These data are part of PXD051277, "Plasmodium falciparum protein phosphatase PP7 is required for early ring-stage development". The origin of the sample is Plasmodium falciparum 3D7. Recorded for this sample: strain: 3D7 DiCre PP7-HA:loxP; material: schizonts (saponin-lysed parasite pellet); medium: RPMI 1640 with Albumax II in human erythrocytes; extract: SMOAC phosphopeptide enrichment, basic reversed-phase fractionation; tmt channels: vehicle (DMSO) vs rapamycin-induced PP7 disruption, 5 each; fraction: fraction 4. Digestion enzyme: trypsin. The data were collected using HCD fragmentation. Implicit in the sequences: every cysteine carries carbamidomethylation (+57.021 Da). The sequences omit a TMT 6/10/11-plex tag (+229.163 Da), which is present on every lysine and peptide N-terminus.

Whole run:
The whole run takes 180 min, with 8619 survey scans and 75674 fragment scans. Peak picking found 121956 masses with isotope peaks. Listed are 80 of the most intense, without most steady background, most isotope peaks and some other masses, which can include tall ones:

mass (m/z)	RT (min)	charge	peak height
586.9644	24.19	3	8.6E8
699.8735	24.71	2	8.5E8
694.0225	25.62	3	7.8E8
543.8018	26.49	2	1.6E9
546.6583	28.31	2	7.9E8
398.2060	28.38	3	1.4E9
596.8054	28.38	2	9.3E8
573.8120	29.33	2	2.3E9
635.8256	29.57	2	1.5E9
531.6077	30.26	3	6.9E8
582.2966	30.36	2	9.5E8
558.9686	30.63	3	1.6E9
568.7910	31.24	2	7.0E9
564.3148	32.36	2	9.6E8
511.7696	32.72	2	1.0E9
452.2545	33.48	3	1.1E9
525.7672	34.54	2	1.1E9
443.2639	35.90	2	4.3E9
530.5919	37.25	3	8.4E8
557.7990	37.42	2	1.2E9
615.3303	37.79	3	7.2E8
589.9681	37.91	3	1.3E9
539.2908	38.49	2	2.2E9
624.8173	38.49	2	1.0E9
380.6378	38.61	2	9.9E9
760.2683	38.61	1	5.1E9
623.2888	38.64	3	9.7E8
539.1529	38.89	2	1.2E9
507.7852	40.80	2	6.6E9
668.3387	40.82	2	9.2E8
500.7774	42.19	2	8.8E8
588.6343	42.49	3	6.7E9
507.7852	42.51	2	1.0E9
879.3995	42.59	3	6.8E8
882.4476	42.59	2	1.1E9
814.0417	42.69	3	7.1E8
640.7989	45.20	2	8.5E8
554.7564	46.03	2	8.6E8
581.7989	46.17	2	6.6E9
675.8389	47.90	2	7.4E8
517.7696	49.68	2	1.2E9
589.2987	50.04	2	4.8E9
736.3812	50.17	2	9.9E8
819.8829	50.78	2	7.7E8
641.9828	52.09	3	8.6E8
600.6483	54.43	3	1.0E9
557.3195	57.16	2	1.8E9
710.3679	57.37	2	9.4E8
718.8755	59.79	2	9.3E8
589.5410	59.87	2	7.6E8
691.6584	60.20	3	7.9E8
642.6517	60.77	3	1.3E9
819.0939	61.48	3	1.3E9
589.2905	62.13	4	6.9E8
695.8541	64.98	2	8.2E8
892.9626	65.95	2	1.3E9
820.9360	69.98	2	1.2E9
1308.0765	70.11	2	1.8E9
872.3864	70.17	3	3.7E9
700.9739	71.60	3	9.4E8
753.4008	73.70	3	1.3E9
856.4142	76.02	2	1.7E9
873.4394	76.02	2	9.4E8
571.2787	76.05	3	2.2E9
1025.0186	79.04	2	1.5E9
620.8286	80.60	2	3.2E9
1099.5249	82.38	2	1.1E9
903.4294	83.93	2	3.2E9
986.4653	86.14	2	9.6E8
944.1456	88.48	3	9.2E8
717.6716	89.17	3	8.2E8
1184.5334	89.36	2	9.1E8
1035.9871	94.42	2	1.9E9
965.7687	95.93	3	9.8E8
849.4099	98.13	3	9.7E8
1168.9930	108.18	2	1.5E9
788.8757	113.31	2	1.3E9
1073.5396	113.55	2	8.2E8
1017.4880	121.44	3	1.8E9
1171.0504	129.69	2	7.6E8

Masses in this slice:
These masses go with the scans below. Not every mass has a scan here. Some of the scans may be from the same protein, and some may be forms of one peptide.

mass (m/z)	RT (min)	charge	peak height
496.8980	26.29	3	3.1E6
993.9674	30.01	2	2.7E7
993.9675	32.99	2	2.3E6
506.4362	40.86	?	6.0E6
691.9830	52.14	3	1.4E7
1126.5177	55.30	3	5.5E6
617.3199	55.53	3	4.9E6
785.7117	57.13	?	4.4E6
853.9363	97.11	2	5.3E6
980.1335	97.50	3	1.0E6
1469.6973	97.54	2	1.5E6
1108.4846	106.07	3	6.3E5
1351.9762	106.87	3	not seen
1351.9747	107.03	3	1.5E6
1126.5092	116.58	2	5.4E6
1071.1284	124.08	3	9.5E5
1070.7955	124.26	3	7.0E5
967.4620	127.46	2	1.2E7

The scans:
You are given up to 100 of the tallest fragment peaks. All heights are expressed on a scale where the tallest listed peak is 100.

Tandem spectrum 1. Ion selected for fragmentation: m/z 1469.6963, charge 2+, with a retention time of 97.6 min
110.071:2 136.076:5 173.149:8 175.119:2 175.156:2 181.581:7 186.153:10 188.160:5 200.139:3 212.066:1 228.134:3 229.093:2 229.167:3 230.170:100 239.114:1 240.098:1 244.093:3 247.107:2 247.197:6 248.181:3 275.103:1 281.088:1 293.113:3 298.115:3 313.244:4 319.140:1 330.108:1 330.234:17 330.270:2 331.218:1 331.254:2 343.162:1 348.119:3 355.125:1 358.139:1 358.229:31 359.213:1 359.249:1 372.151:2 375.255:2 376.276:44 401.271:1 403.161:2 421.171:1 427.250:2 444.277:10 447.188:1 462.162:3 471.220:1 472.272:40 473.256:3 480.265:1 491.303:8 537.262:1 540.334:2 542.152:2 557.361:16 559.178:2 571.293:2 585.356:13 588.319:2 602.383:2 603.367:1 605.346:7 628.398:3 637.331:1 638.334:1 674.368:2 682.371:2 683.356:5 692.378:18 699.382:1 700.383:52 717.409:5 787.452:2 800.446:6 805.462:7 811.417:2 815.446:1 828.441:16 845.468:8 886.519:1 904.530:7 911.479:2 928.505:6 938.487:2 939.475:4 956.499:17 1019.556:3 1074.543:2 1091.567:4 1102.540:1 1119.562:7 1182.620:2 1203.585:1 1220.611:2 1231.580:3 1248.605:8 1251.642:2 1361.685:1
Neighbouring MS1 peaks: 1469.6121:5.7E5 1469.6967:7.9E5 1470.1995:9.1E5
Peak identities:
  376.28 y1
  491.30 y2
  605.35 y3
  692.38 y4
  805.46 y5
  904.53 y6
  1019.56 y7
  1182.62 y8
  358.23 b1
  472.27 b2
  585.36 b3
  700.38 b4
  828.44 b5
  956.50 b6
  1119.56 b7
  1248.61 b8
  1361.69 b9
  359.25 y1-NH3
  588.32 y3-NH3
  674.37 y4-H2O
  787.45 y5-H2O
  886.52 y6-H2O
  1251.64 y9-H3PO4
  682.37 b4-H2O
  683.36 b4-NH3
  811.42 b5-NH3
  938.49 b6-H2O
  939.48 b6-NH3
  1102.54 b7-NH3
  1231.58 b8-NH3
  330.23 a1
  444.28 a2
  557.36 a3
  800.45 a5
  928.51 a6
  1091.57 a7
  1220.61 a8
  200.14 internal NI-CO
  228.13 internal NI
  229.09 internal NN
  244.09 internal DQ
  275.10 internal YE-H2O
  293.11 internal YE
  343.16 internal NID
  372.15 internal DQQ
  403.16 internal QYE-H2O
  421.17 internal QYE
  471.22 internal NIDQ
  136.08 imm Y
  230.17 cleaved tag
Peptide matches:
1) QNIDQQYEINNS(ph)YDVISNDK (confidence 98%)

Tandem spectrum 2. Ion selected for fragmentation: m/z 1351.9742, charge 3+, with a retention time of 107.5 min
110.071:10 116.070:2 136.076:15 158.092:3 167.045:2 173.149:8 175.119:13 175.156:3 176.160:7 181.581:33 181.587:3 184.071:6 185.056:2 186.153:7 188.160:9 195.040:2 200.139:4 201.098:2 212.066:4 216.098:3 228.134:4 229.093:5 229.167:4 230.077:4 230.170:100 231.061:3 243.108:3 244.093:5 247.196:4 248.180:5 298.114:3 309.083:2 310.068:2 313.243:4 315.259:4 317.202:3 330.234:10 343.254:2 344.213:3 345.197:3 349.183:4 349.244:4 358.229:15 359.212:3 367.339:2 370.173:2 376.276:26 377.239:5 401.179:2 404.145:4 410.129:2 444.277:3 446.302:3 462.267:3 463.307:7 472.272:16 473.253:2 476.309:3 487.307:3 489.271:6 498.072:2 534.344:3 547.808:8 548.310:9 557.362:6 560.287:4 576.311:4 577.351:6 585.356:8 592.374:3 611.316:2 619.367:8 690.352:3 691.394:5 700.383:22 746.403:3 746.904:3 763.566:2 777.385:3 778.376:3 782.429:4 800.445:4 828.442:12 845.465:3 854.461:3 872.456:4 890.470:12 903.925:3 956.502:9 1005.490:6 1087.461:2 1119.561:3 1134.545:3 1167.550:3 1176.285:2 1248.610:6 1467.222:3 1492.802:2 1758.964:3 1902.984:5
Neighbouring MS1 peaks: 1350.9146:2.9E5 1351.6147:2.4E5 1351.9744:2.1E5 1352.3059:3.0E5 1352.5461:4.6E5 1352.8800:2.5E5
Relative to scan 1, the neutral mass is about 1115.52 Da heavier. The peaks in common include that scan's b1, b2, b3, b4, b5, b6, b7 and b8.
Peak identities:
  175.12 y1
  349.18 y3
  462.27 y4
  576.31 y5
  690.35 y6
  777.39 y7
  890.47 y8
  1005.49 y9
  1134.55 y10
  746.40 y11(2+)
  358.23 b1
  472.27 b2
  585.36 b3
  700.38 b4
  828.44 b5
  956.50 b6
  1119.56 b7
  1248.61 b8
  158.09 y1-NH3
  872.46 y8-H2O
  1902.98 y15-H3PO4
  330.23 a1
  444.28 a2
  557.36 a3
  800.45 a5
  136.08 imm Y
  230.17 cleaved tag
  746.90 y11(2+) isotope
Peptide matches:
1) QNIDQQYEINNSYDVIS(ph)NDKEDISNNLSSR (confidence 80%)
2) QNIDQQYEINNS(ph)YDVISNDKEDISNNLSSR (confidence 10%)
3) QNIDQQYEINNSY(ph)DVISNDKEDISNNLSSR (confidence 5%)
Localization is not certain.

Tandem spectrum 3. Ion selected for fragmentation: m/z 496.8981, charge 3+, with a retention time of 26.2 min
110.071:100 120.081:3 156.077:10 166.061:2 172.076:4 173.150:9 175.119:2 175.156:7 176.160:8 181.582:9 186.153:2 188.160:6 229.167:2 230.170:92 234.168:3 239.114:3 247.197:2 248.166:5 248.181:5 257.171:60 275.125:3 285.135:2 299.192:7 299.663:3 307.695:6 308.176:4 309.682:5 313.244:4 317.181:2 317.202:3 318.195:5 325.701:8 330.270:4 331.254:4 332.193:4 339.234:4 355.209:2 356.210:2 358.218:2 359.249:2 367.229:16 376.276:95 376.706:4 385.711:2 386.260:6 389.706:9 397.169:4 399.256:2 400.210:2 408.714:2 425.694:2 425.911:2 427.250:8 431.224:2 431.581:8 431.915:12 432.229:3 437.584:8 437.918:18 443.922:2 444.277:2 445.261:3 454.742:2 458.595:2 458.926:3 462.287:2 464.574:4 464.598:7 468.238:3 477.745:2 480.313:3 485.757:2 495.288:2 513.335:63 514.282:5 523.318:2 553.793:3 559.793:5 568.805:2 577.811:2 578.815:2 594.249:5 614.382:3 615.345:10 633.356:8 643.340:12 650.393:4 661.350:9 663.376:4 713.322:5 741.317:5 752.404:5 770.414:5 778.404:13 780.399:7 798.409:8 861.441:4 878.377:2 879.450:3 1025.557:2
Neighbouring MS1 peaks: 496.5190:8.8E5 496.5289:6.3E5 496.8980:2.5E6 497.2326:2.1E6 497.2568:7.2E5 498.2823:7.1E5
Peak identities:
  376.28 y1
  513.34 y2
  257.17 y2(2+)
  650.39 y3
  325.70 y3(2+)
  397.17 b1
  359.25 y1-NH3
  427.25 b2-H3PO4
  594.25 b3-H3PO4
  741.32 b4-H3PO4
  878.38 b5-H3PO4
  275.13 internal HH
  285.14 internal FH
  110.07 imm H
  120.08 imm F
  230.17 cleaved tag
Peptide matches:
1) S(ph)QS(ph)FHHK (confidence 85%)

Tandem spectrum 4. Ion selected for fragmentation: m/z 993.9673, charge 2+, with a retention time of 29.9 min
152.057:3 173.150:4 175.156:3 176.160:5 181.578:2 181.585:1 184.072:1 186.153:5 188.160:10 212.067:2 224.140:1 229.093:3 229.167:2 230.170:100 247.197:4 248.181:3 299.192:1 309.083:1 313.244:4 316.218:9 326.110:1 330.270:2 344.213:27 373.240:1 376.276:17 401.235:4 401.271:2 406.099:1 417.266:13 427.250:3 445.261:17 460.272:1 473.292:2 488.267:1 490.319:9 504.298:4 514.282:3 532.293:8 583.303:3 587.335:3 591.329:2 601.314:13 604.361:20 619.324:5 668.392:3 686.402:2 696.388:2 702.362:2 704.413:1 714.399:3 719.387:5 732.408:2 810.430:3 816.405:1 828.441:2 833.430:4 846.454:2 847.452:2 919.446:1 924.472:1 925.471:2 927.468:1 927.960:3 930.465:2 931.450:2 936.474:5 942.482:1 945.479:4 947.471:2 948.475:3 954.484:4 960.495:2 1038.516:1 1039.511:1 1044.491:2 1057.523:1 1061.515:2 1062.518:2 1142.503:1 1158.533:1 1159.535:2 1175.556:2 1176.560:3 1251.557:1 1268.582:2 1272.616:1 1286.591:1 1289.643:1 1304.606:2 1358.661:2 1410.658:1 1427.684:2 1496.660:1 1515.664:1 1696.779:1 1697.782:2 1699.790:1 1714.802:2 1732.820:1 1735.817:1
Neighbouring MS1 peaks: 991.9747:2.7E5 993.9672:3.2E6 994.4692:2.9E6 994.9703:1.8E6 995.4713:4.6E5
Peak identities:
  376.28 y1
  490.32 y2
  604.36 y3
  719.39 y4
  833.43 y5
  947.47 y6
  1061.52 y7
  1175.56 y8
  344.21 b1
  445.26 b2
  532.29 b3
  473.29 y2-NH3
  587.34 y3-NH3
  702.36 y4-NH3
  816.41 y5-NH3
  1044.49 y7-NH3
  1158.53 y8-NH3
  427.25 b2-H2O
  514.28 b3-H2O
  601.31 b4-H3PO4
  714.40 b5-H3PO4
  828.44 b6-H3PO4
  942.48 b7-H3PO4
  316.22 a1
  417.27 a2
  504.30 a3
  229.09 internal NN
  230.17 cleaved tag
  948.48 y6 isotope
  1062.52 y7 isotope
Peptide matches:
1) NTSS(ph)LNNNNDNNK (confidence 98%)

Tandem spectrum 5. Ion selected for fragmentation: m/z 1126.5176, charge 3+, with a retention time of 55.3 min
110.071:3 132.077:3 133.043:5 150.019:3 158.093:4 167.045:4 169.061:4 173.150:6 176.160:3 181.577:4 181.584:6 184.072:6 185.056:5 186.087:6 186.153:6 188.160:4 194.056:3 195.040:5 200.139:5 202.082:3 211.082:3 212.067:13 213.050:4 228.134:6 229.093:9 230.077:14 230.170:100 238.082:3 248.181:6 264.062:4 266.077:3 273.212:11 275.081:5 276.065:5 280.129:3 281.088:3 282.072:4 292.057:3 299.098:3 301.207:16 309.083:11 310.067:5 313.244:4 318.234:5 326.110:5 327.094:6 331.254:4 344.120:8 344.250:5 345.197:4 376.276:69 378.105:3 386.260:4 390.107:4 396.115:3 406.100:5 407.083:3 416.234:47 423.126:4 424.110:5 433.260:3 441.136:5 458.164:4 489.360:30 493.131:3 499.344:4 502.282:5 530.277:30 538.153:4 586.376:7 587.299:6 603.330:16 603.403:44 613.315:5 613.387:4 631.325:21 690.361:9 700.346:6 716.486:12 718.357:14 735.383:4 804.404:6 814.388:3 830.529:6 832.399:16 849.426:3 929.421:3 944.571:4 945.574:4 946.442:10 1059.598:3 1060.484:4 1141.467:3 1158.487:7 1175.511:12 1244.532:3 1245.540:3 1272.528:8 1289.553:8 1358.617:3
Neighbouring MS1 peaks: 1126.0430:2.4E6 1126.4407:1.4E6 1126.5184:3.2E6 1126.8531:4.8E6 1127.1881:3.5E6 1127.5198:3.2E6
Peak identities:
  376.28 y1
  489.36 y2
  603.40 y3
  716.49 y4
  830.53 y5
  944.57 y6
  1059.60 y7
  301.21 b1
  416.23 b2
  530.28 b3
  631.33 b4
  718.36 b5
  832.40 b6
  946.44 b7
  1060.48 b8
  1175.51 b9
  1289.55 b10
  586.38 y3-NH3
  613.32 b4-H2O
  700.35 b5-H2O
  814.39 b6-H2O
  929.42 b7-NH3
  1158.49 b9-NH3
  1272.53 b10-NH3
  273.21 a1
  502.28 a3
  603.33 a4
  690.36 a5
  804.40 a6
  158.09 internal NA-CO
  184.07 internal SN-H2O
  186.09 internal NA
  200.14 internal NI-CO
  202.08 internal SN
  228.13 internal NI
  229.09 internal NN
  230.08 internal DN
  275.08 internal NC
  276.07 internal CD
  344.12 internal NND
  390.11 internal NCD
  458.16 internal NNND
  133.04 imm C(cam)
  230.17 cleaved tag
  945.57 y6 isotope
Peptide matches:
1) ADNTSNNNDNINANCDNNNDNNINLK (confidence 99%)

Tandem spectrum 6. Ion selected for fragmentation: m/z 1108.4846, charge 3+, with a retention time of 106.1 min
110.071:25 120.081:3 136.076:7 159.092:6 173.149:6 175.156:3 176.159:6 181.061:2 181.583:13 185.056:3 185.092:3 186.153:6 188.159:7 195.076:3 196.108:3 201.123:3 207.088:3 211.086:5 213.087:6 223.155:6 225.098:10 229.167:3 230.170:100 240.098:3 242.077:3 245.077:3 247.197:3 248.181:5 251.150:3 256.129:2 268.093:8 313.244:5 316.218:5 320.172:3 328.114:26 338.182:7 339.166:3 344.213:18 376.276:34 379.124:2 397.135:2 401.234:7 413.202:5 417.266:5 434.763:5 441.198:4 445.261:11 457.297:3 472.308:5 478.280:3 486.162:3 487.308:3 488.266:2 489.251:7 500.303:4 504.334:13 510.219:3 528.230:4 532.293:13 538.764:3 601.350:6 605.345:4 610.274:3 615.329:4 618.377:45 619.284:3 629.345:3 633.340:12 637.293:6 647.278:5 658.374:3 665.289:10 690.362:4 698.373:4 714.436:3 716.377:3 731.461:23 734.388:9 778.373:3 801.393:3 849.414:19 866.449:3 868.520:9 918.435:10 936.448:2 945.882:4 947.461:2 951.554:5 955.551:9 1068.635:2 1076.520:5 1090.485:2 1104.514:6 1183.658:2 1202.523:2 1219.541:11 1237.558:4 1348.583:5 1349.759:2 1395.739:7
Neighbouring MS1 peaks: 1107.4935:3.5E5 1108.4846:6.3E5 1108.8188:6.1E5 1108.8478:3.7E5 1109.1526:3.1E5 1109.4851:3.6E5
Peak identities:
  376.28 y1
  504.33 y2
  618.38 y3
  731.46 y4
  868.52 y5
  434.76 y5(2+)
  955.55 y6
  478.28 y6(2+)
  1068.64 y7
  1183.66 y8
  1395.74 y10
  698.37 y10(2+)
  344.21 b1
  445.26 b2
  532.29 b3
  633.34 b4
  734.39 b5
  849.41 b6
  487.31 y2-NH3
  601.35 y3-NH3
  714.44 y4-NH3
  615.33 b4-H2O
  716.38 b5-H2O
  918.44 b7-H3PO4
  1104.51 b8-H3PO4
  1219.54 b9-H3PO4
  1348.58 b10-H3PO4
  316.22 a1
  417.27 a2
  605.35 a4
  185.09 internal PD-CO
  201.12 internal LS
  207.09 internal SH-H2O
  213.09 internal PD
  223.16 internal HI-CO
  225.10 internal SH
  245.08 internal DE
  251.15 internal HI
  320.17 internal LSH-H2O
  328.11 internal PDD
  338.18 internal LSH
  441.20 internal PDDL
  528.23 internal PDDLS
  665.29 internal PDDLSH
  110.07 imm H
  159.09 imm W
  230.17 cleaved tag
Peptide matches:
1) NTSTTDS(ph)WDETS(ph)DVPDDLSHINQK (confidence 45%)
2) NTSTTDSWDET(ph)S(ph)DVPDDLSHINQK (confidence 30%)
3) NTSTTDS(ph)WDET(ph)SDVPDDLSHINQK (confidence 25%)
Localization is not certain.

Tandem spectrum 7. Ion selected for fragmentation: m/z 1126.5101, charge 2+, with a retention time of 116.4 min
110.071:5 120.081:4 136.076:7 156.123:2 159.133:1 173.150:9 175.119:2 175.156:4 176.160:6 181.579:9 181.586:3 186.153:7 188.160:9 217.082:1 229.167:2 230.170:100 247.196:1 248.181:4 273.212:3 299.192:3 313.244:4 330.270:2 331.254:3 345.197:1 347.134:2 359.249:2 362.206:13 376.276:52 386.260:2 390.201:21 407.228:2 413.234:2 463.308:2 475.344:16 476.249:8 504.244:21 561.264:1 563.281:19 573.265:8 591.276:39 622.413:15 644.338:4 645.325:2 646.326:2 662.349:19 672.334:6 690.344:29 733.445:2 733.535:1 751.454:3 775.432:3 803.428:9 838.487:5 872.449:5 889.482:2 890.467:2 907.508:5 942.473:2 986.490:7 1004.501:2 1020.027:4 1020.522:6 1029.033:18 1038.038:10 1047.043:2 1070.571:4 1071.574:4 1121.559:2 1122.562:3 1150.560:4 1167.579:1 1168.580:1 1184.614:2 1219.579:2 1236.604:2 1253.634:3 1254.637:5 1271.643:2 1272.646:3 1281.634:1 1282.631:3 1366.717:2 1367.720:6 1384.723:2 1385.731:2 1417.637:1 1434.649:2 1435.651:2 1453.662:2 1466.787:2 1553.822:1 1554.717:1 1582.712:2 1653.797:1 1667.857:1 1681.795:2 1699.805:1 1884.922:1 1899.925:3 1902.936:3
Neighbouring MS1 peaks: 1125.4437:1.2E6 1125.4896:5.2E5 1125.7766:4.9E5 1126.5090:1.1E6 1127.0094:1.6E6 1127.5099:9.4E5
Peak identities:
  376.28 y1
  475.34 y2
  622.41 y3
  751.45 y4
  838.49 y5
  390.20 b1
  504.24 b2
  591.28 b3
  690.34 b4
  803.43 b5
  359.25 y1-NH3
  733.45 y4-H2O
  907.51 y6-H3PO4
  1070.57 y7-H3PO4
  1184.61 y8-H3PO4
  573.27 b3-H2O
  672.33 b4-H2O
  872.45 b6-H3PO4
  986.49 b7-H3PO4
  362.21 a1
  476.25 a2
  563.28 a3
  662.35 a4
  775.43 a5
  217.08 internal SE
  120.08 imm F
  136.08 imm Y
  230.17 cleaved tag
  1071.57 y7-H3PO4 isotope
Peptide matches:
1) CNSVIS(ph)NYS(ph)SEFVK (confidence 90%)

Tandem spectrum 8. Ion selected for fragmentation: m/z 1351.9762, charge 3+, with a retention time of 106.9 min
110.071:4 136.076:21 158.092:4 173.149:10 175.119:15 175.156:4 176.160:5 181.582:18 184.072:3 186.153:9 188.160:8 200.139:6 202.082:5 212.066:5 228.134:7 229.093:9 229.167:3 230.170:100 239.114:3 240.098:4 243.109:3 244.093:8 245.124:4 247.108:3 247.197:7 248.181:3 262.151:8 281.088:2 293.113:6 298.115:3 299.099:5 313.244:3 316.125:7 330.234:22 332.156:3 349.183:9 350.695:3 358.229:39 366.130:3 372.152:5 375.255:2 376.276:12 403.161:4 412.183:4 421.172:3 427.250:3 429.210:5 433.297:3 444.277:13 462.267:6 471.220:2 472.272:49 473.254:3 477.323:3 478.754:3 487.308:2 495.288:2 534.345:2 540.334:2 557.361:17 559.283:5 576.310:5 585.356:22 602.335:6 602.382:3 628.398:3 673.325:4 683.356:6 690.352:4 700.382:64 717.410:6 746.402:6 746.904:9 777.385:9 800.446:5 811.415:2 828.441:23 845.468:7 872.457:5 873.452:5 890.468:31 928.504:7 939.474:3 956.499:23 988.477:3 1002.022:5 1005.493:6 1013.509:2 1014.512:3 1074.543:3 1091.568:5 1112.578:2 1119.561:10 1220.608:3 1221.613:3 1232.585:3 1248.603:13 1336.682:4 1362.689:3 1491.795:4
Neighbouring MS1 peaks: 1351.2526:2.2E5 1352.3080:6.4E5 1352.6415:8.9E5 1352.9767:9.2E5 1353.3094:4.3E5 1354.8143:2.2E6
Peak identities:
  175.12 y1
  262.15 y2
  349.18 y3
  462.27 y4
  576.31 y5
  690.35 y6
  777.39 y7
  890.47 y8
  1005.49 y9
  1491.80 y11
  746.40 y11(2+)
  358.23 b1
  472.27 b2
  585.36 b3
  700.38 b4
  828.44 b5
  956.50 b6
  1119.56 b7
  1248.60 b8
  158.09 y1-NH3
  245.12 y2-NH3
  332.16 y3-NH3
  559.28 y5-NH3
  673.33 y6-NH3
  872.46 y8-H2O
  988.48 y9-NH3
  683.36 b4-NH3
  811.42 b5-NH3
  939.47 b6-NH3
  330.23 a1
  444.28 a2
  557.36 a3
  800.45 a5
  928.50 a6
  1091.57 a7
  1220.61 a8
  184.07 internal NS-H2O
  200.14 internal NI-CO
  202.08 internal NS
  228.13 internal NI
  229.09 internal NN
  244.09 internal DQ
  281.09 internal IS(ph)
  293.11 internal YE
  298.12 internal NNS-H2O
  316.13 internal NNS
  366.13 internal SYD
  372.15 internal DQQ
  403.16 internal QYE-H2O
  421.17 internal QYE
  429.21 internal INNS
  471.22 internal NIDQ
  487.31 internal KE
  602.34 internal DKE
  136.08 imm Y
  230.17 cleaved tag
  746.90 y11(2+) isotope
  1221.61 a8 isotope
Peptide matches:
1) QNIDQQYEINNSYDVIS(ph)NDKEDISNNLSSR (confidence 40%)
2) QNIDQQYEINNSY(ph)DVISNDKEDISNNLSSR (confidence 35%)
3) QNIDQQYEINNS(ph)YDVISNDKEDISNNLSSR (confidence 25%)
Localization is not certain.

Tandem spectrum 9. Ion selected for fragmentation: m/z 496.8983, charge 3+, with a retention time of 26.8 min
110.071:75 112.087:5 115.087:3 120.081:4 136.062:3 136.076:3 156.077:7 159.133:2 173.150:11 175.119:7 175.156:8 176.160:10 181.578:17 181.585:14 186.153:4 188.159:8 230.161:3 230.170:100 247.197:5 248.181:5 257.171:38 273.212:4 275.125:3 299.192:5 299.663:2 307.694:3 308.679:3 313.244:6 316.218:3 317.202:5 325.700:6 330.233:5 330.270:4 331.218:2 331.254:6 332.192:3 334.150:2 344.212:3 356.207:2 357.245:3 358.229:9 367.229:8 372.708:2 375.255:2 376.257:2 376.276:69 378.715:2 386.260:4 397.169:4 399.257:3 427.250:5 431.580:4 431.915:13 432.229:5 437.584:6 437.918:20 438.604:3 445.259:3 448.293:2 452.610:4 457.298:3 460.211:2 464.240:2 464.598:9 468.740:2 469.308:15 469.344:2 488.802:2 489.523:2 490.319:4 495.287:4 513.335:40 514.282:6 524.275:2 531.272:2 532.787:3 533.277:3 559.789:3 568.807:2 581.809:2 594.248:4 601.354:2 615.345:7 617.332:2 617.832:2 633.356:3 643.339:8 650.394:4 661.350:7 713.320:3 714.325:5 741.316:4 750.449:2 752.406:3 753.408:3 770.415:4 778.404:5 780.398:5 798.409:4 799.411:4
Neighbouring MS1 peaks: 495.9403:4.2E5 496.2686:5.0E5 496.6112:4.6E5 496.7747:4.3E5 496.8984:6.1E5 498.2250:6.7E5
The same precursor as scan 3. Shared peaks include scan 3's b1, y1, y2, y2(2+), y3 and y3(2+).
Peak identities:
  376.28 y1
  513.34 y2
  257.17 y2(2+)
  650.39 y3
  325.70 y3(2+)
  397.17 b1
  427.25 b2-H3PO4
  594.25 b3-H3PO4
  741.32 b4-H3PO4
  464.24 p-H3PO4(3+)
  110.07 imm H
  120.08 imm F
  230.17 cleaved tag
Peptide matches:
1) S(ph)QS(ph)FHHK (confidence 80%)

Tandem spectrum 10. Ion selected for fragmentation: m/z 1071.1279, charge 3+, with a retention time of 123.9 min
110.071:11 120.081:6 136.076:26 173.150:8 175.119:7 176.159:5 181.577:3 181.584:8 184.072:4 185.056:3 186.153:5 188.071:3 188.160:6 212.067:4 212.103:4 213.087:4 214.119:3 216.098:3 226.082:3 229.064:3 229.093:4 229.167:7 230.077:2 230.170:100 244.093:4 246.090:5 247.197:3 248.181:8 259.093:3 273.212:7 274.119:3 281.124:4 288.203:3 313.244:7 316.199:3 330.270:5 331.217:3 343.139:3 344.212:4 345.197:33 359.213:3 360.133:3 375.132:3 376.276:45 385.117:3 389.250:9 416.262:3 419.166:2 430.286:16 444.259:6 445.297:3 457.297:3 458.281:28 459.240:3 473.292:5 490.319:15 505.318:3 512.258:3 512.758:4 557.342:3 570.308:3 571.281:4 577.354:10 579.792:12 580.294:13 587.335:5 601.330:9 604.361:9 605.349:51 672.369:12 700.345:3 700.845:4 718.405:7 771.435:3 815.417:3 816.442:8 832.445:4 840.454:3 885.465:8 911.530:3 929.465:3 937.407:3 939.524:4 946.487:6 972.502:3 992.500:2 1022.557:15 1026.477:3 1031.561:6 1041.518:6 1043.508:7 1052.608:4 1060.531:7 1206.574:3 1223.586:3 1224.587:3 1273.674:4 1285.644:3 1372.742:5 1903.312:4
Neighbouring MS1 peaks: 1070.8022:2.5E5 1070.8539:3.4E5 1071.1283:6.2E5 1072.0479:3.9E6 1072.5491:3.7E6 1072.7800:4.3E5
Peak identities:
  376.28 y1
  490.32 y2
  604.36 y3
  718.41 y4
  832.45 y5
  946.49 y6
  1060.53 y7
  1223.59 y8
  345.20 b1
  458.28 b2
  605.35 b3
  816.44 b5
  473.29 y2-NH3
  815.42 y5-NH3
  929.47 y6-NH3
  1043.51 y7-NH3
  1206.57 y8-NH3
  587.34 b3-H2O
  885.47 b6-H3PO4
  972.50 b7-H3PO4
  430.29 a2
  577.35 a3
  212.10 internal PN
  214.12 internal VN
  216.10 internal NE-CO
  226.08 internal NE-H2O
  229.09 internal NN
  244.09 internal NE
  246.09 internal NM
  360.13 internal NMN
  375.13 internal MNE
  120.08 imm F
  136.08 imm Y
  230.17 cleaved tag
  1224.59 y8 isotope
Peptide matches:
1) DIFPNS(ph)SS(ph)YVNMNEYNNNNNNK at M+1 (confidence 35%)
2) DIFPNS(ph)SSY(ph)VNMNEYNNNNNNK at M+1 (confidence 25%)
3) DIFPNSS(ph)S(ph)YVNMNEYNNNNNNK at M+1 (confidence 15%)
4) DIFPNSS(ph)SY(ph)VNMNEYNNNNNNK at M+1 (confidence 10%)
Localization is not certain.

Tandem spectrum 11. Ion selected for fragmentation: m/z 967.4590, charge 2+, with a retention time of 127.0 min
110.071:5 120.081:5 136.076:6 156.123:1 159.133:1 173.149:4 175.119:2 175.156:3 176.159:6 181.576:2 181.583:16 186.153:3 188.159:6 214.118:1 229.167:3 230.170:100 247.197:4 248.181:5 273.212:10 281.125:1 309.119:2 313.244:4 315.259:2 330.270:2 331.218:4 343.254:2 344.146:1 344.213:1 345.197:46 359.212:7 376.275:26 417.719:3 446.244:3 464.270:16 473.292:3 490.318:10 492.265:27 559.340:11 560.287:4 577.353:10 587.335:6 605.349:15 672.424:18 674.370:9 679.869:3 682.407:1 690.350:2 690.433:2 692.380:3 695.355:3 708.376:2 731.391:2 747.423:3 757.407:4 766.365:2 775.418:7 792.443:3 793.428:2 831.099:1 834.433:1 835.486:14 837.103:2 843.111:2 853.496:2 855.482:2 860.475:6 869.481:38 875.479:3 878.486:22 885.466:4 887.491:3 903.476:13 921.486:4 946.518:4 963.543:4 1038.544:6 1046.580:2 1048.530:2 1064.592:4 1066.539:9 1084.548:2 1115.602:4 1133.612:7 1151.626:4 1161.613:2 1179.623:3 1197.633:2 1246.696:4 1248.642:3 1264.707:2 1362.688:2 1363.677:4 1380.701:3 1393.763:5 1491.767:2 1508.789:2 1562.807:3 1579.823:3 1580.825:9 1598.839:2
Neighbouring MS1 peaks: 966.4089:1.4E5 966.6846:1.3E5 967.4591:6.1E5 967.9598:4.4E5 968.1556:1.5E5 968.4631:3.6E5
Peak identities:
  376.28 y1
  490.32 y2
  345.20 b1
  492.27 b2
  605.35 b3
  473.29 y2-NH3
  559.34 y3-H3PO4
  672.42 y4-H3PO4
  835.49 y5-H3PO4
  963.54 y6-H3PO4
  1064.59 y7-H3PO4
  587.34 b3-H2O
  674.37 b4-H3PO4
  775.42 b5-H3PO4
  903.48 b6-H3PO4
  1066.54 b7-H3PO4
  1179.62 b8-H3PO4
  464.27 a2
  577.35 a3
  120.08 imm F
  136.08 imm Y
  230.17 cleaved tag
Peptide matches:
1) DFLS(ph)TQYLS(ph)NK (confidence 75%)
2) DFLST(ph)QYLS(ph)NK (confidence 25%)
Localization is not certain.

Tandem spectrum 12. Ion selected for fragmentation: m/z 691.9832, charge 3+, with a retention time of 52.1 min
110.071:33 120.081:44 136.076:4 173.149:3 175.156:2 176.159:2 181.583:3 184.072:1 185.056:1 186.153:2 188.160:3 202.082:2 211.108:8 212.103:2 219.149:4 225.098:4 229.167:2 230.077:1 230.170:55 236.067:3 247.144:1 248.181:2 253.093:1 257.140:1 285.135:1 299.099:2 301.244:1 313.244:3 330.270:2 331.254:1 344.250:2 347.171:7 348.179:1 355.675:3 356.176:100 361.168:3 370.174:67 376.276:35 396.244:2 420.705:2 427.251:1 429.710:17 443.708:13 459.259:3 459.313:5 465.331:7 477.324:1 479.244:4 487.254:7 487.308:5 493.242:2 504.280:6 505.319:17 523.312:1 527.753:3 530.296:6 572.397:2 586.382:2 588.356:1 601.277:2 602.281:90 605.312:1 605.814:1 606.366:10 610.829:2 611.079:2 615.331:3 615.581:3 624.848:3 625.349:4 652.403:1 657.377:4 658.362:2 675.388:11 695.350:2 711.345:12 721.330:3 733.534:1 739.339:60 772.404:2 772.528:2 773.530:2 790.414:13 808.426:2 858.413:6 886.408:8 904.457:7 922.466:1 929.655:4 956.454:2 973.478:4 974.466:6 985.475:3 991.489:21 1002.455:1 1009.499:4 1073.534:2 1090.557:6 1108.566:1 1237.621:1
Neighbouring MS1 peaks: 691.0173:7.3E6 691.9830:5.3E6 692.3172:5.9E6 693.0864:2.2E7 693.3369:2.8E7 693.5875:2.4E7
Peak identities:
  376.28 y1
  505.32 y2
  606.37 y3
  808.43 y5
  922.47 y6
  487.25 b2
  602.28 b3
  739.34 b4
  370.17 b4(2+)
  886.41 b5
  443.71 b5(2+)
  985.48 b6
  493.24 b6(2+)
  487.31 y2-H2O
  588.36 y3-H2O
  675.39 y4-H2O
  790.41 y5-H2O
  904.46 y6-H2O
  991.49 y7-H3PO4
  1090.56 y8-H3PO4
  1237.62 y9-H3PO4
  721.33 b4-H2O
  361.17 b4-H2O(2+)
  527.75 b7-H3PO4(2+)
  459.26 a2
  711.35 a4
  858.41 a5
  202.08 internal ND-CO
  219.15 internal FV-CO
  225.10 internal DH-CO
  230.08 internal ND
  247.14 internal FV
  253.09 internal DH
  257.14 internal HF-CO
  285.14 internal HF
  110.07 imm H
  120.08 imm F
  230.17 cleaved tag
Peptide matches:
1) PCDHFVS(ph)NDSTEK (confidence 90%)
2) PCDHFVSNDS(ph)TEK (confidence 5%)
Localization is not certain.

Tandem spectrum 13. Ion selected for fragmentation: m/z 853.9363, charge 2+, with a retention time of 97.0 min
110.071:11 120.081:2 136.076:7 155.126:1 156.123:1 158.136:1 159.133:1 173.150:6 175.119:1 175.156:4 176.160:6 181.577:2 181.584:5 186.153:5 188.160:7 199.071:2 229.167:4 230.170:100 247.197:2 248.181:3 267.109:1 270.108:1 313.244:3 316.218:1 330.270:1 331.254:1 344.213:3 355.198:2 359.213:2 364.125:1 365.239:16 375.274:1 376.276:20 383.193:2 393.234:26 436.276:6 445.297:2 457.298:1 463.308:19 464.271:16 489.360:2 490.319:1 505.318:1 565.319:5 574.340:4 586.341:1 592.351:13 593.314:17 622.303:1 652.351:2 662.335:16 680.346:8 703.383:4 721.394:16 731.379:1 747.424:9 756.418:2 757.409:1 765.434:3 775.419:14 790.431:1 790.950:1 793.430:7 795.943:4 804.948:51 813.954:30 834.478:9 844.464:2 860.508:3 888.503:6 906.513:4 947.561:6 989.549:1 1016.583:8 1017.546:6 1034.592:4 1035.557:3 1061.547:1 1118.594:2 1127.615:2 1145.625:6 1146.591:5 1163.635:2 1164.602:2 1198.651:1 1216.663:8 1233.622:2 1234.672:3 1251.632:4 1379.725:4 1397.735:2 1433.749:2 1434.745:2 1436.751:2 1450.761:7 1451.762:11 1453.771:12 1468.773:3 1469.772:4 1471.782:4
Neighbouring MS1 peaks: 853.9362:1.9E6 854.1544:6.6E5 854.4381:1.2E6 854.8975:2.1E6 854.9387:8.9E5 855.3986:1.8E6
Peak identities:
  376.28 y1
  463.31 y2
  592.35 y3
  721.39 y4
  834.48 y5
  947.56 y6
  622.30 y8(2+)
  393.23 b1
  464.27 b2
  593.31 b3
  445.30 y2-H2O
  574.34 y3-H2O
  703.38 y4-H2O
  1016.58 y7-H3PO4
  1145.63 y8-H3PO4
  1216.66 y9-H3PO4
  662.34 b4-H3PO4
  775.42 b5-H3PO4
  888.50 b6-H3PO4
  1017.55 b7-H3PO4
  1146.59 b8-H3PO4
  1233.62 b9-H3PO4
  365.24 a1
  436.28 a2
  565.32 a3
  804.95 p-H3PO4(2+)
  136.08 imm Y
  230.17 cleaved tag
Peptide matches:
1) YAES(ph)LIEESK (confidence 99%)

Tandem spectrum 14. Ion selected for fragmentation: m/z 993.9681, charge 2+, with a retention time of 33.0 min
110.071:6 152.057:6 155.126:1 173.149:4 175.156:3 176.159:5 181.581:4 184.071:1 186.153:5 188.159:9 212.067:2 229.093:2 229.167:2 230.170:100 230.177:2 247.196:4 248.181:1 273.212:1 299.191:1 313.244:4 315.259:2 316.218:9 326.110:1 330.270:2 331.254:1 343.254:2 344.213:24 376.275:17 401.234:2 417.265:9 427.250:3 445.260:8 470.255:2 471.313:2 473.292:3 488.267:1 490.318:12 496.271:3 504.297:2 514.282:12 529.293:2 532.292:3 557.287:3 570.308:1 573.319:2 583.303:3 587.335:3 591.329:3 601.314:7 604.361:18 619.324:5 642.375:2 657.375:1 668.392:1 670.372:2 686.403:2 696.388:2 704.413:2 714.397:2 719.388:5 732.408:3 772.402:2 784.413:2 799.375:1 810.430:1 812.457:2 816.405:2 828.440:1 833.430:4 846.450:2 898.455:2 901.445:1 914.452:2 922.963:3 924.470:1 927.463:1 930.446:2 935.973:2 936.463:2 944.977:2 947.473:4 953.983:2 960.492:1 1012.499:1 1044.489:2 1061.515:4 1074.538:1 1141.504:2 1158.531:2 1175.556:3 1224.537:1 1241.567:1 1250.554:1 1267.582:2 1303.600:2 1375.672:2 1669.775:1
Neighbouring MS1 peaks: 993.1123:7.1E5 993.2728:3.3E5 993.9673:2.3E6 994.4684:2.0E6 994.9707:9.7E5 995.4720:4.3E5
Same precursor as scan 4, but 3 min later. The peaks in common include scan 4's y1, y2, y3, y4, y5, y6, y7 and y8.
Peak identities:
  376.28 y1
  490.32 y2
  604.36 y3
  719.39 y4
  833.43 y5
  947.47 y6
  1061.52 y7
  1175.56 y8
  344.21 b1
  445.26 b2
  532.29 b3
  473.29 y2-NH3
  587.34 y3-NH3
  816.41 y5-NH3
  930.45 y6-NH3
  1044.49 y7-NH3
  1158.53 y8-NH3
  427.25 b2-H2O
  514.28 b3-H2O
  601.31 b4-H3PO4
  714.40 b5-H3PO4
  828.44 b6-H3PO4
  316.22 a1
  417.27 a2
  504.30 a3
  944.98 p-H3PO4(2+)
  230.17 cleaved tag
Peptide matches:
1) NTSS(ph)LNNNNDNNK (confidence 55%)
2) NTS(ph)SLNNNNDNNK (confidence 40%)
Localization is not certain.

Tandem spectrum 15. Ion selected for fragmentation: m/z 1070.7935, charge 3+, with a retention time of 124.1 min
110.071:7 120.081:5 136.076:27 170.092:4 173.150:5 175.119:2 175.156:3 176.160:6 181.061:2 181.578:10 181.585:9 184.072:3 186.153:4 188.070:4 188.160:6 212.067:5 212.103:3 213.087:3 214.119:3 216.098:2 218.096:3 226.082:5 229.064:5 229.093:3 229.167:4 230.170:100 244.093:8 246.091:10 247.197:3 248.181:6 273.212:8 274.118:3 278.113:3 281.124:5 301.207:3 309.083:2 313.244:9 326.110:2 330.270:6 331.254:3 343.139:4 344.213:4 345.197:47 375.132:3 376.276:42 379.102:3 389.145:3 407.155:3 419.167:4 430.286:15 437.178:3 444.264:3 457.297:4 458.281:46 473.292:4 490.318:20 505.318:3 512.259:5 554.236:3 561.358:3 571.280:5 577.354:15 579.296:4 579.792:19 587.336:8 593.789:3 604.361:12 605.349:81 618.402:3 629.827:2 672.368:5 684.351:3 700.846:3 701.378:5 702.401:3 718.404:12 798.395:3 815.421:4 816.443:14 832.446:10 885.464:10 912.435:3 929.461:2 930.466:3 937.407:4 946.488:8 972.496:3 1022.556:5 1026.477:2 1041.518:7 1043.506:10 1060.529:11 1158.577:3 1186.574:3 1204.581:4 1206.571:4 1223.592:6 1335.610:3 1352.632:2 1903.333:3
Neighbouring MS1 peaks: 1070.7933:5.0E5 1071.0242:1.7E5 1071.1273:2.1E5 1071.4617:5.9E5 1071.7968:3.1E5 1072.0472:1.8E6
Peak identities:
  376.28 y1
  490.32 y2
  604.36 y3
  718.40 y4
  832.45 y5
  946.49 y6
  1060.53 y7
  1223.59 y8
  1352.63 y9
  345.20 b1
  458.28 b2
  605.35 b3
  702.40 b4
  816.44 b5
  473.29 y2-NH3
  701.38 y4-NH3
  815.42 y5-NH3
  929.46 y6-NH3
  1043.51 y7-NH3
  1206.57 y8-NH3
  1335.61 y9-NH3
  587.34 b3-H2O
  885.46 b6-H3PO4
  972.50 b7-H3PO4
  430.29 a2
  577.35 a3
  212.10 internal PN
  214.12 internal VN
  216.10 internal NE-CO
  218.10 internal NM-CO
  226.08 internal NE-H2O
  229.09 internal NN
  244.09 internal NE
  246.09 internal NM
  278.11 internal YN
  375.13 internal MNE
  379.10 internal PNS(ph)
  389.15 internal NEY-H2O
  407.16 internal NEY
  120.08 imm F
  136.08 imm Y
  230.17 cleaved tag
  930.47 y6-NH3 isotope
Peptide matches:
1) DIFPNS(ph)SS(ph)YVNMNEYNNNNNNK (confidence 30%)
2) DIFPNS(ph)SSY(ph)VNMNEYNNNNNNK (confidence 20%)
3) DIFPNSS(ph)S(ph)YVNMNEYNNNNNNK (confidence 15%)
4) DIFPNSS(ph)SY(ph)VNMNEYNNNNNNK (confidence 15%)
Localization is not certain.

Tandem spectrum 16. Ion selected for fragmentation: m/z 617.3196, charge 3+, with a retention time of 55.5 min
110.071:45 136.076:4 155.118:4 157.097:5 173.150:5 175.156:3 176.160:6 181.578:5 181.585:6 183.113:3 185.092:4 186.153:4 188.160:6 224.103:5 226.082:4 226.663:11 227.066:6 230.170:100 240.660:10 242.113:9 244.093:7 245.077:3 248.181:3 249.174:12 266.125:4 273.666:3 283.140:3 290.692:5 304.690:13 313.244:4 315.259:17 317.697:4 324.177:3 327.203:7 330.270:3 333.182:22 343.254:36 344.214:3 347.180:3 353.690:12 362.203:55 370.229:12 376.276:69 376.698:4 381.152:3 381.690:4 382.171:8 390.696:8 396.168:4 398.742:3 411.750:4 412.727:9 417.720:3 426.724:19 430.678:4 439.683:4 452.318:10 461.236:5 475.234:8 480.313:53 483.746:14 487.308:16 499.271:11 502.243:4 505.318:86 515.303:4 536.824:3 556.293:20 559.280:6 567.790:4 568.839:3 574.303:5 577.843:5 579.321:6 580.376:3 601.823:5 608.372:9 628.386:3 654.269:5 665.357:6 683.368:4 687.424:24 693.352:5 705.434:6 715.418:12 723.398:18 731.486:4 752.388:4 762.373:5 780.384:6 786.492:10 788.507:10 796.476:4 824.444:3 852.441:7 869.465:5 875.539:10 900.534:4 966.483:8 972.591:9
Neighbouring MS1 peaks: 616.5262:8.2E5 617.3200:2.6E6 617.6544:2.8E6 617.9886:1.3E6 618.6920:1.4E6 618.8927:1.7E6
Peak identities:
  376.28 y1
  505.32 y2
  343.25 b1
  480.31 b2
  240.66 b2(2+)
  608.37 b3
  304.69 b3(2+)
  723.40 b4
  362.20 b4(2+)
  852.44 b5
  426.72 b5(2+)
  966.48 b6
  483.75 b6(2+)
  487.31 y2-H2O
  687.42 y4-H3PO4
  344.21 y4-H3PO4(2+)
  786.49 y5-H3PO4
  900.53 y6-H3PO4
  353.69 b4-NH3(2+)
  417.72 b5-H2O(2+)
  475.23 b6-NH3(2+)
  567.79 b8-H3PO4(2+)
  315.26 a1
  452.32 a2
  580.38 a3
  824.44 a5
  227.07 internal DE-H2O
  244.09 internal QD
  245.08 internal DE
  266.13 internal HQ
  381.15 internal HQD
  110.07 imm H
  230.17 cleaved tag
Peptide matches:
1) IHQDENVS(ph)IEK (confidence 99%)

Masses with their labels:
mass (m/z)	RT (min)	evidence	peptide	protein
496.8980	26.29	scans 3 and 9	S(ph)QS(ph)FHHK	Basal complex transmembrane protein 2 (C0H4K4)
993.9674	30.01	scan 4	NTSS(ph)LNNNNDNNK	Basal complex transmembrane protein 2 (C0H4K4)
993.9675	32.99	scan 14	NTSS(ph)LNNNNDNNK (site uncertain)	Basal complex transmembrane protein 2 (C0H4K4)
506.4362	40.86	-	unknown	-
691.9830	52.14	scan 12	PCDHFVS(ph)NDSTEK (site uncertain)	Basal complex transmembrane protein 2 (C0H4K4)
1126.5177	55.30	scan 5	ADNTSNNNDNINANCDNNNDNNINLK	Basal complex transmembrane protein 2 (C0H4K4)
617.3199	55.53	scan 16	IHQDENVS(ph)IEK	Basal complex transmembrane protein 2 (C0H4K4)
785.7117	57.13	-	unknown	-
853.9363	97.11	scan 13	YAES(ph)LIEESK	Basal complex transmembrane protein 2 (C0H4K4)
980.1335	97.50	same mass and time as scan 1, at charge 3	QNIDQQYEINNS(ph)YDVISNDK	Basal complex transmembrane protein 2 (C0H4K4)
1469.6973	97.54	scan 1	QNIDQQYEINNS(ph)YDVISNDK	Basal complex transmembrane protein 2 (C0H4K4)
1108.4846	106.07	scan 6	NTSTTDS(ph)WDETS(ph)DVPDDLSHINQK (site uncertain)	Basal complex transmembrane protein 2 (C0H4K4)
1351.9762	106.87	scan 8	QNIDQQYEINNSYDVIS(ph)NDKEDISNNLSSR (site uncertain)	Basal complex transmembrane protein 2 (C0H4K4)
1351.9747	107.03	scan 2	QNIDQQYEINNSYDVIS(ph)NDKEDISNNLSSR (site uncertain)	Basal complex transmembrane protein 2 (C0H4K4)
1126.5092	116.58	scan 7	CNSVIS(ph)NYS(ph)SEFVK	Basal complex transmembrane protein 2 (C0H4K4)
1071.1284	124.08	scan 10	DIFPNS(ph)SS(ph)YVNMNEYNNNNNNK at M+1 (site uncertain)	Basal complex transmembrane protein 2 (C0H4K4)
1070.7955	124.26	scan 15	DIFPNS(ph)SS(ph)YVNMNEYNNNNNNK (site uncertain)	Basal complex transmembrane protein 2 (C0H4K4)
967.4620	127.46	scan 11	DFLS(ph)TQYLS(ph)NK (site uncertain)	Basal complex transmembrane protein 2 (C0H4K4)

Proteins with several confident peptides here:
- Scans 1, 2, 3, 4, 5, 6, 7, 8, 10, 11, 12, 13, 14, 15 and 16: 12 peptides of Basal complex transmembrane protein 2 (PF3D7_0704100, C0H4K4). These scans cover residues 3-26, 109-130, 659-671, 685-691, 779-789, 927-937, 1021-1033, 1058-1071, 1199-1224, 1526-1535 and 1629-1658 of its 3559 residues. Scan 9 may belong here too.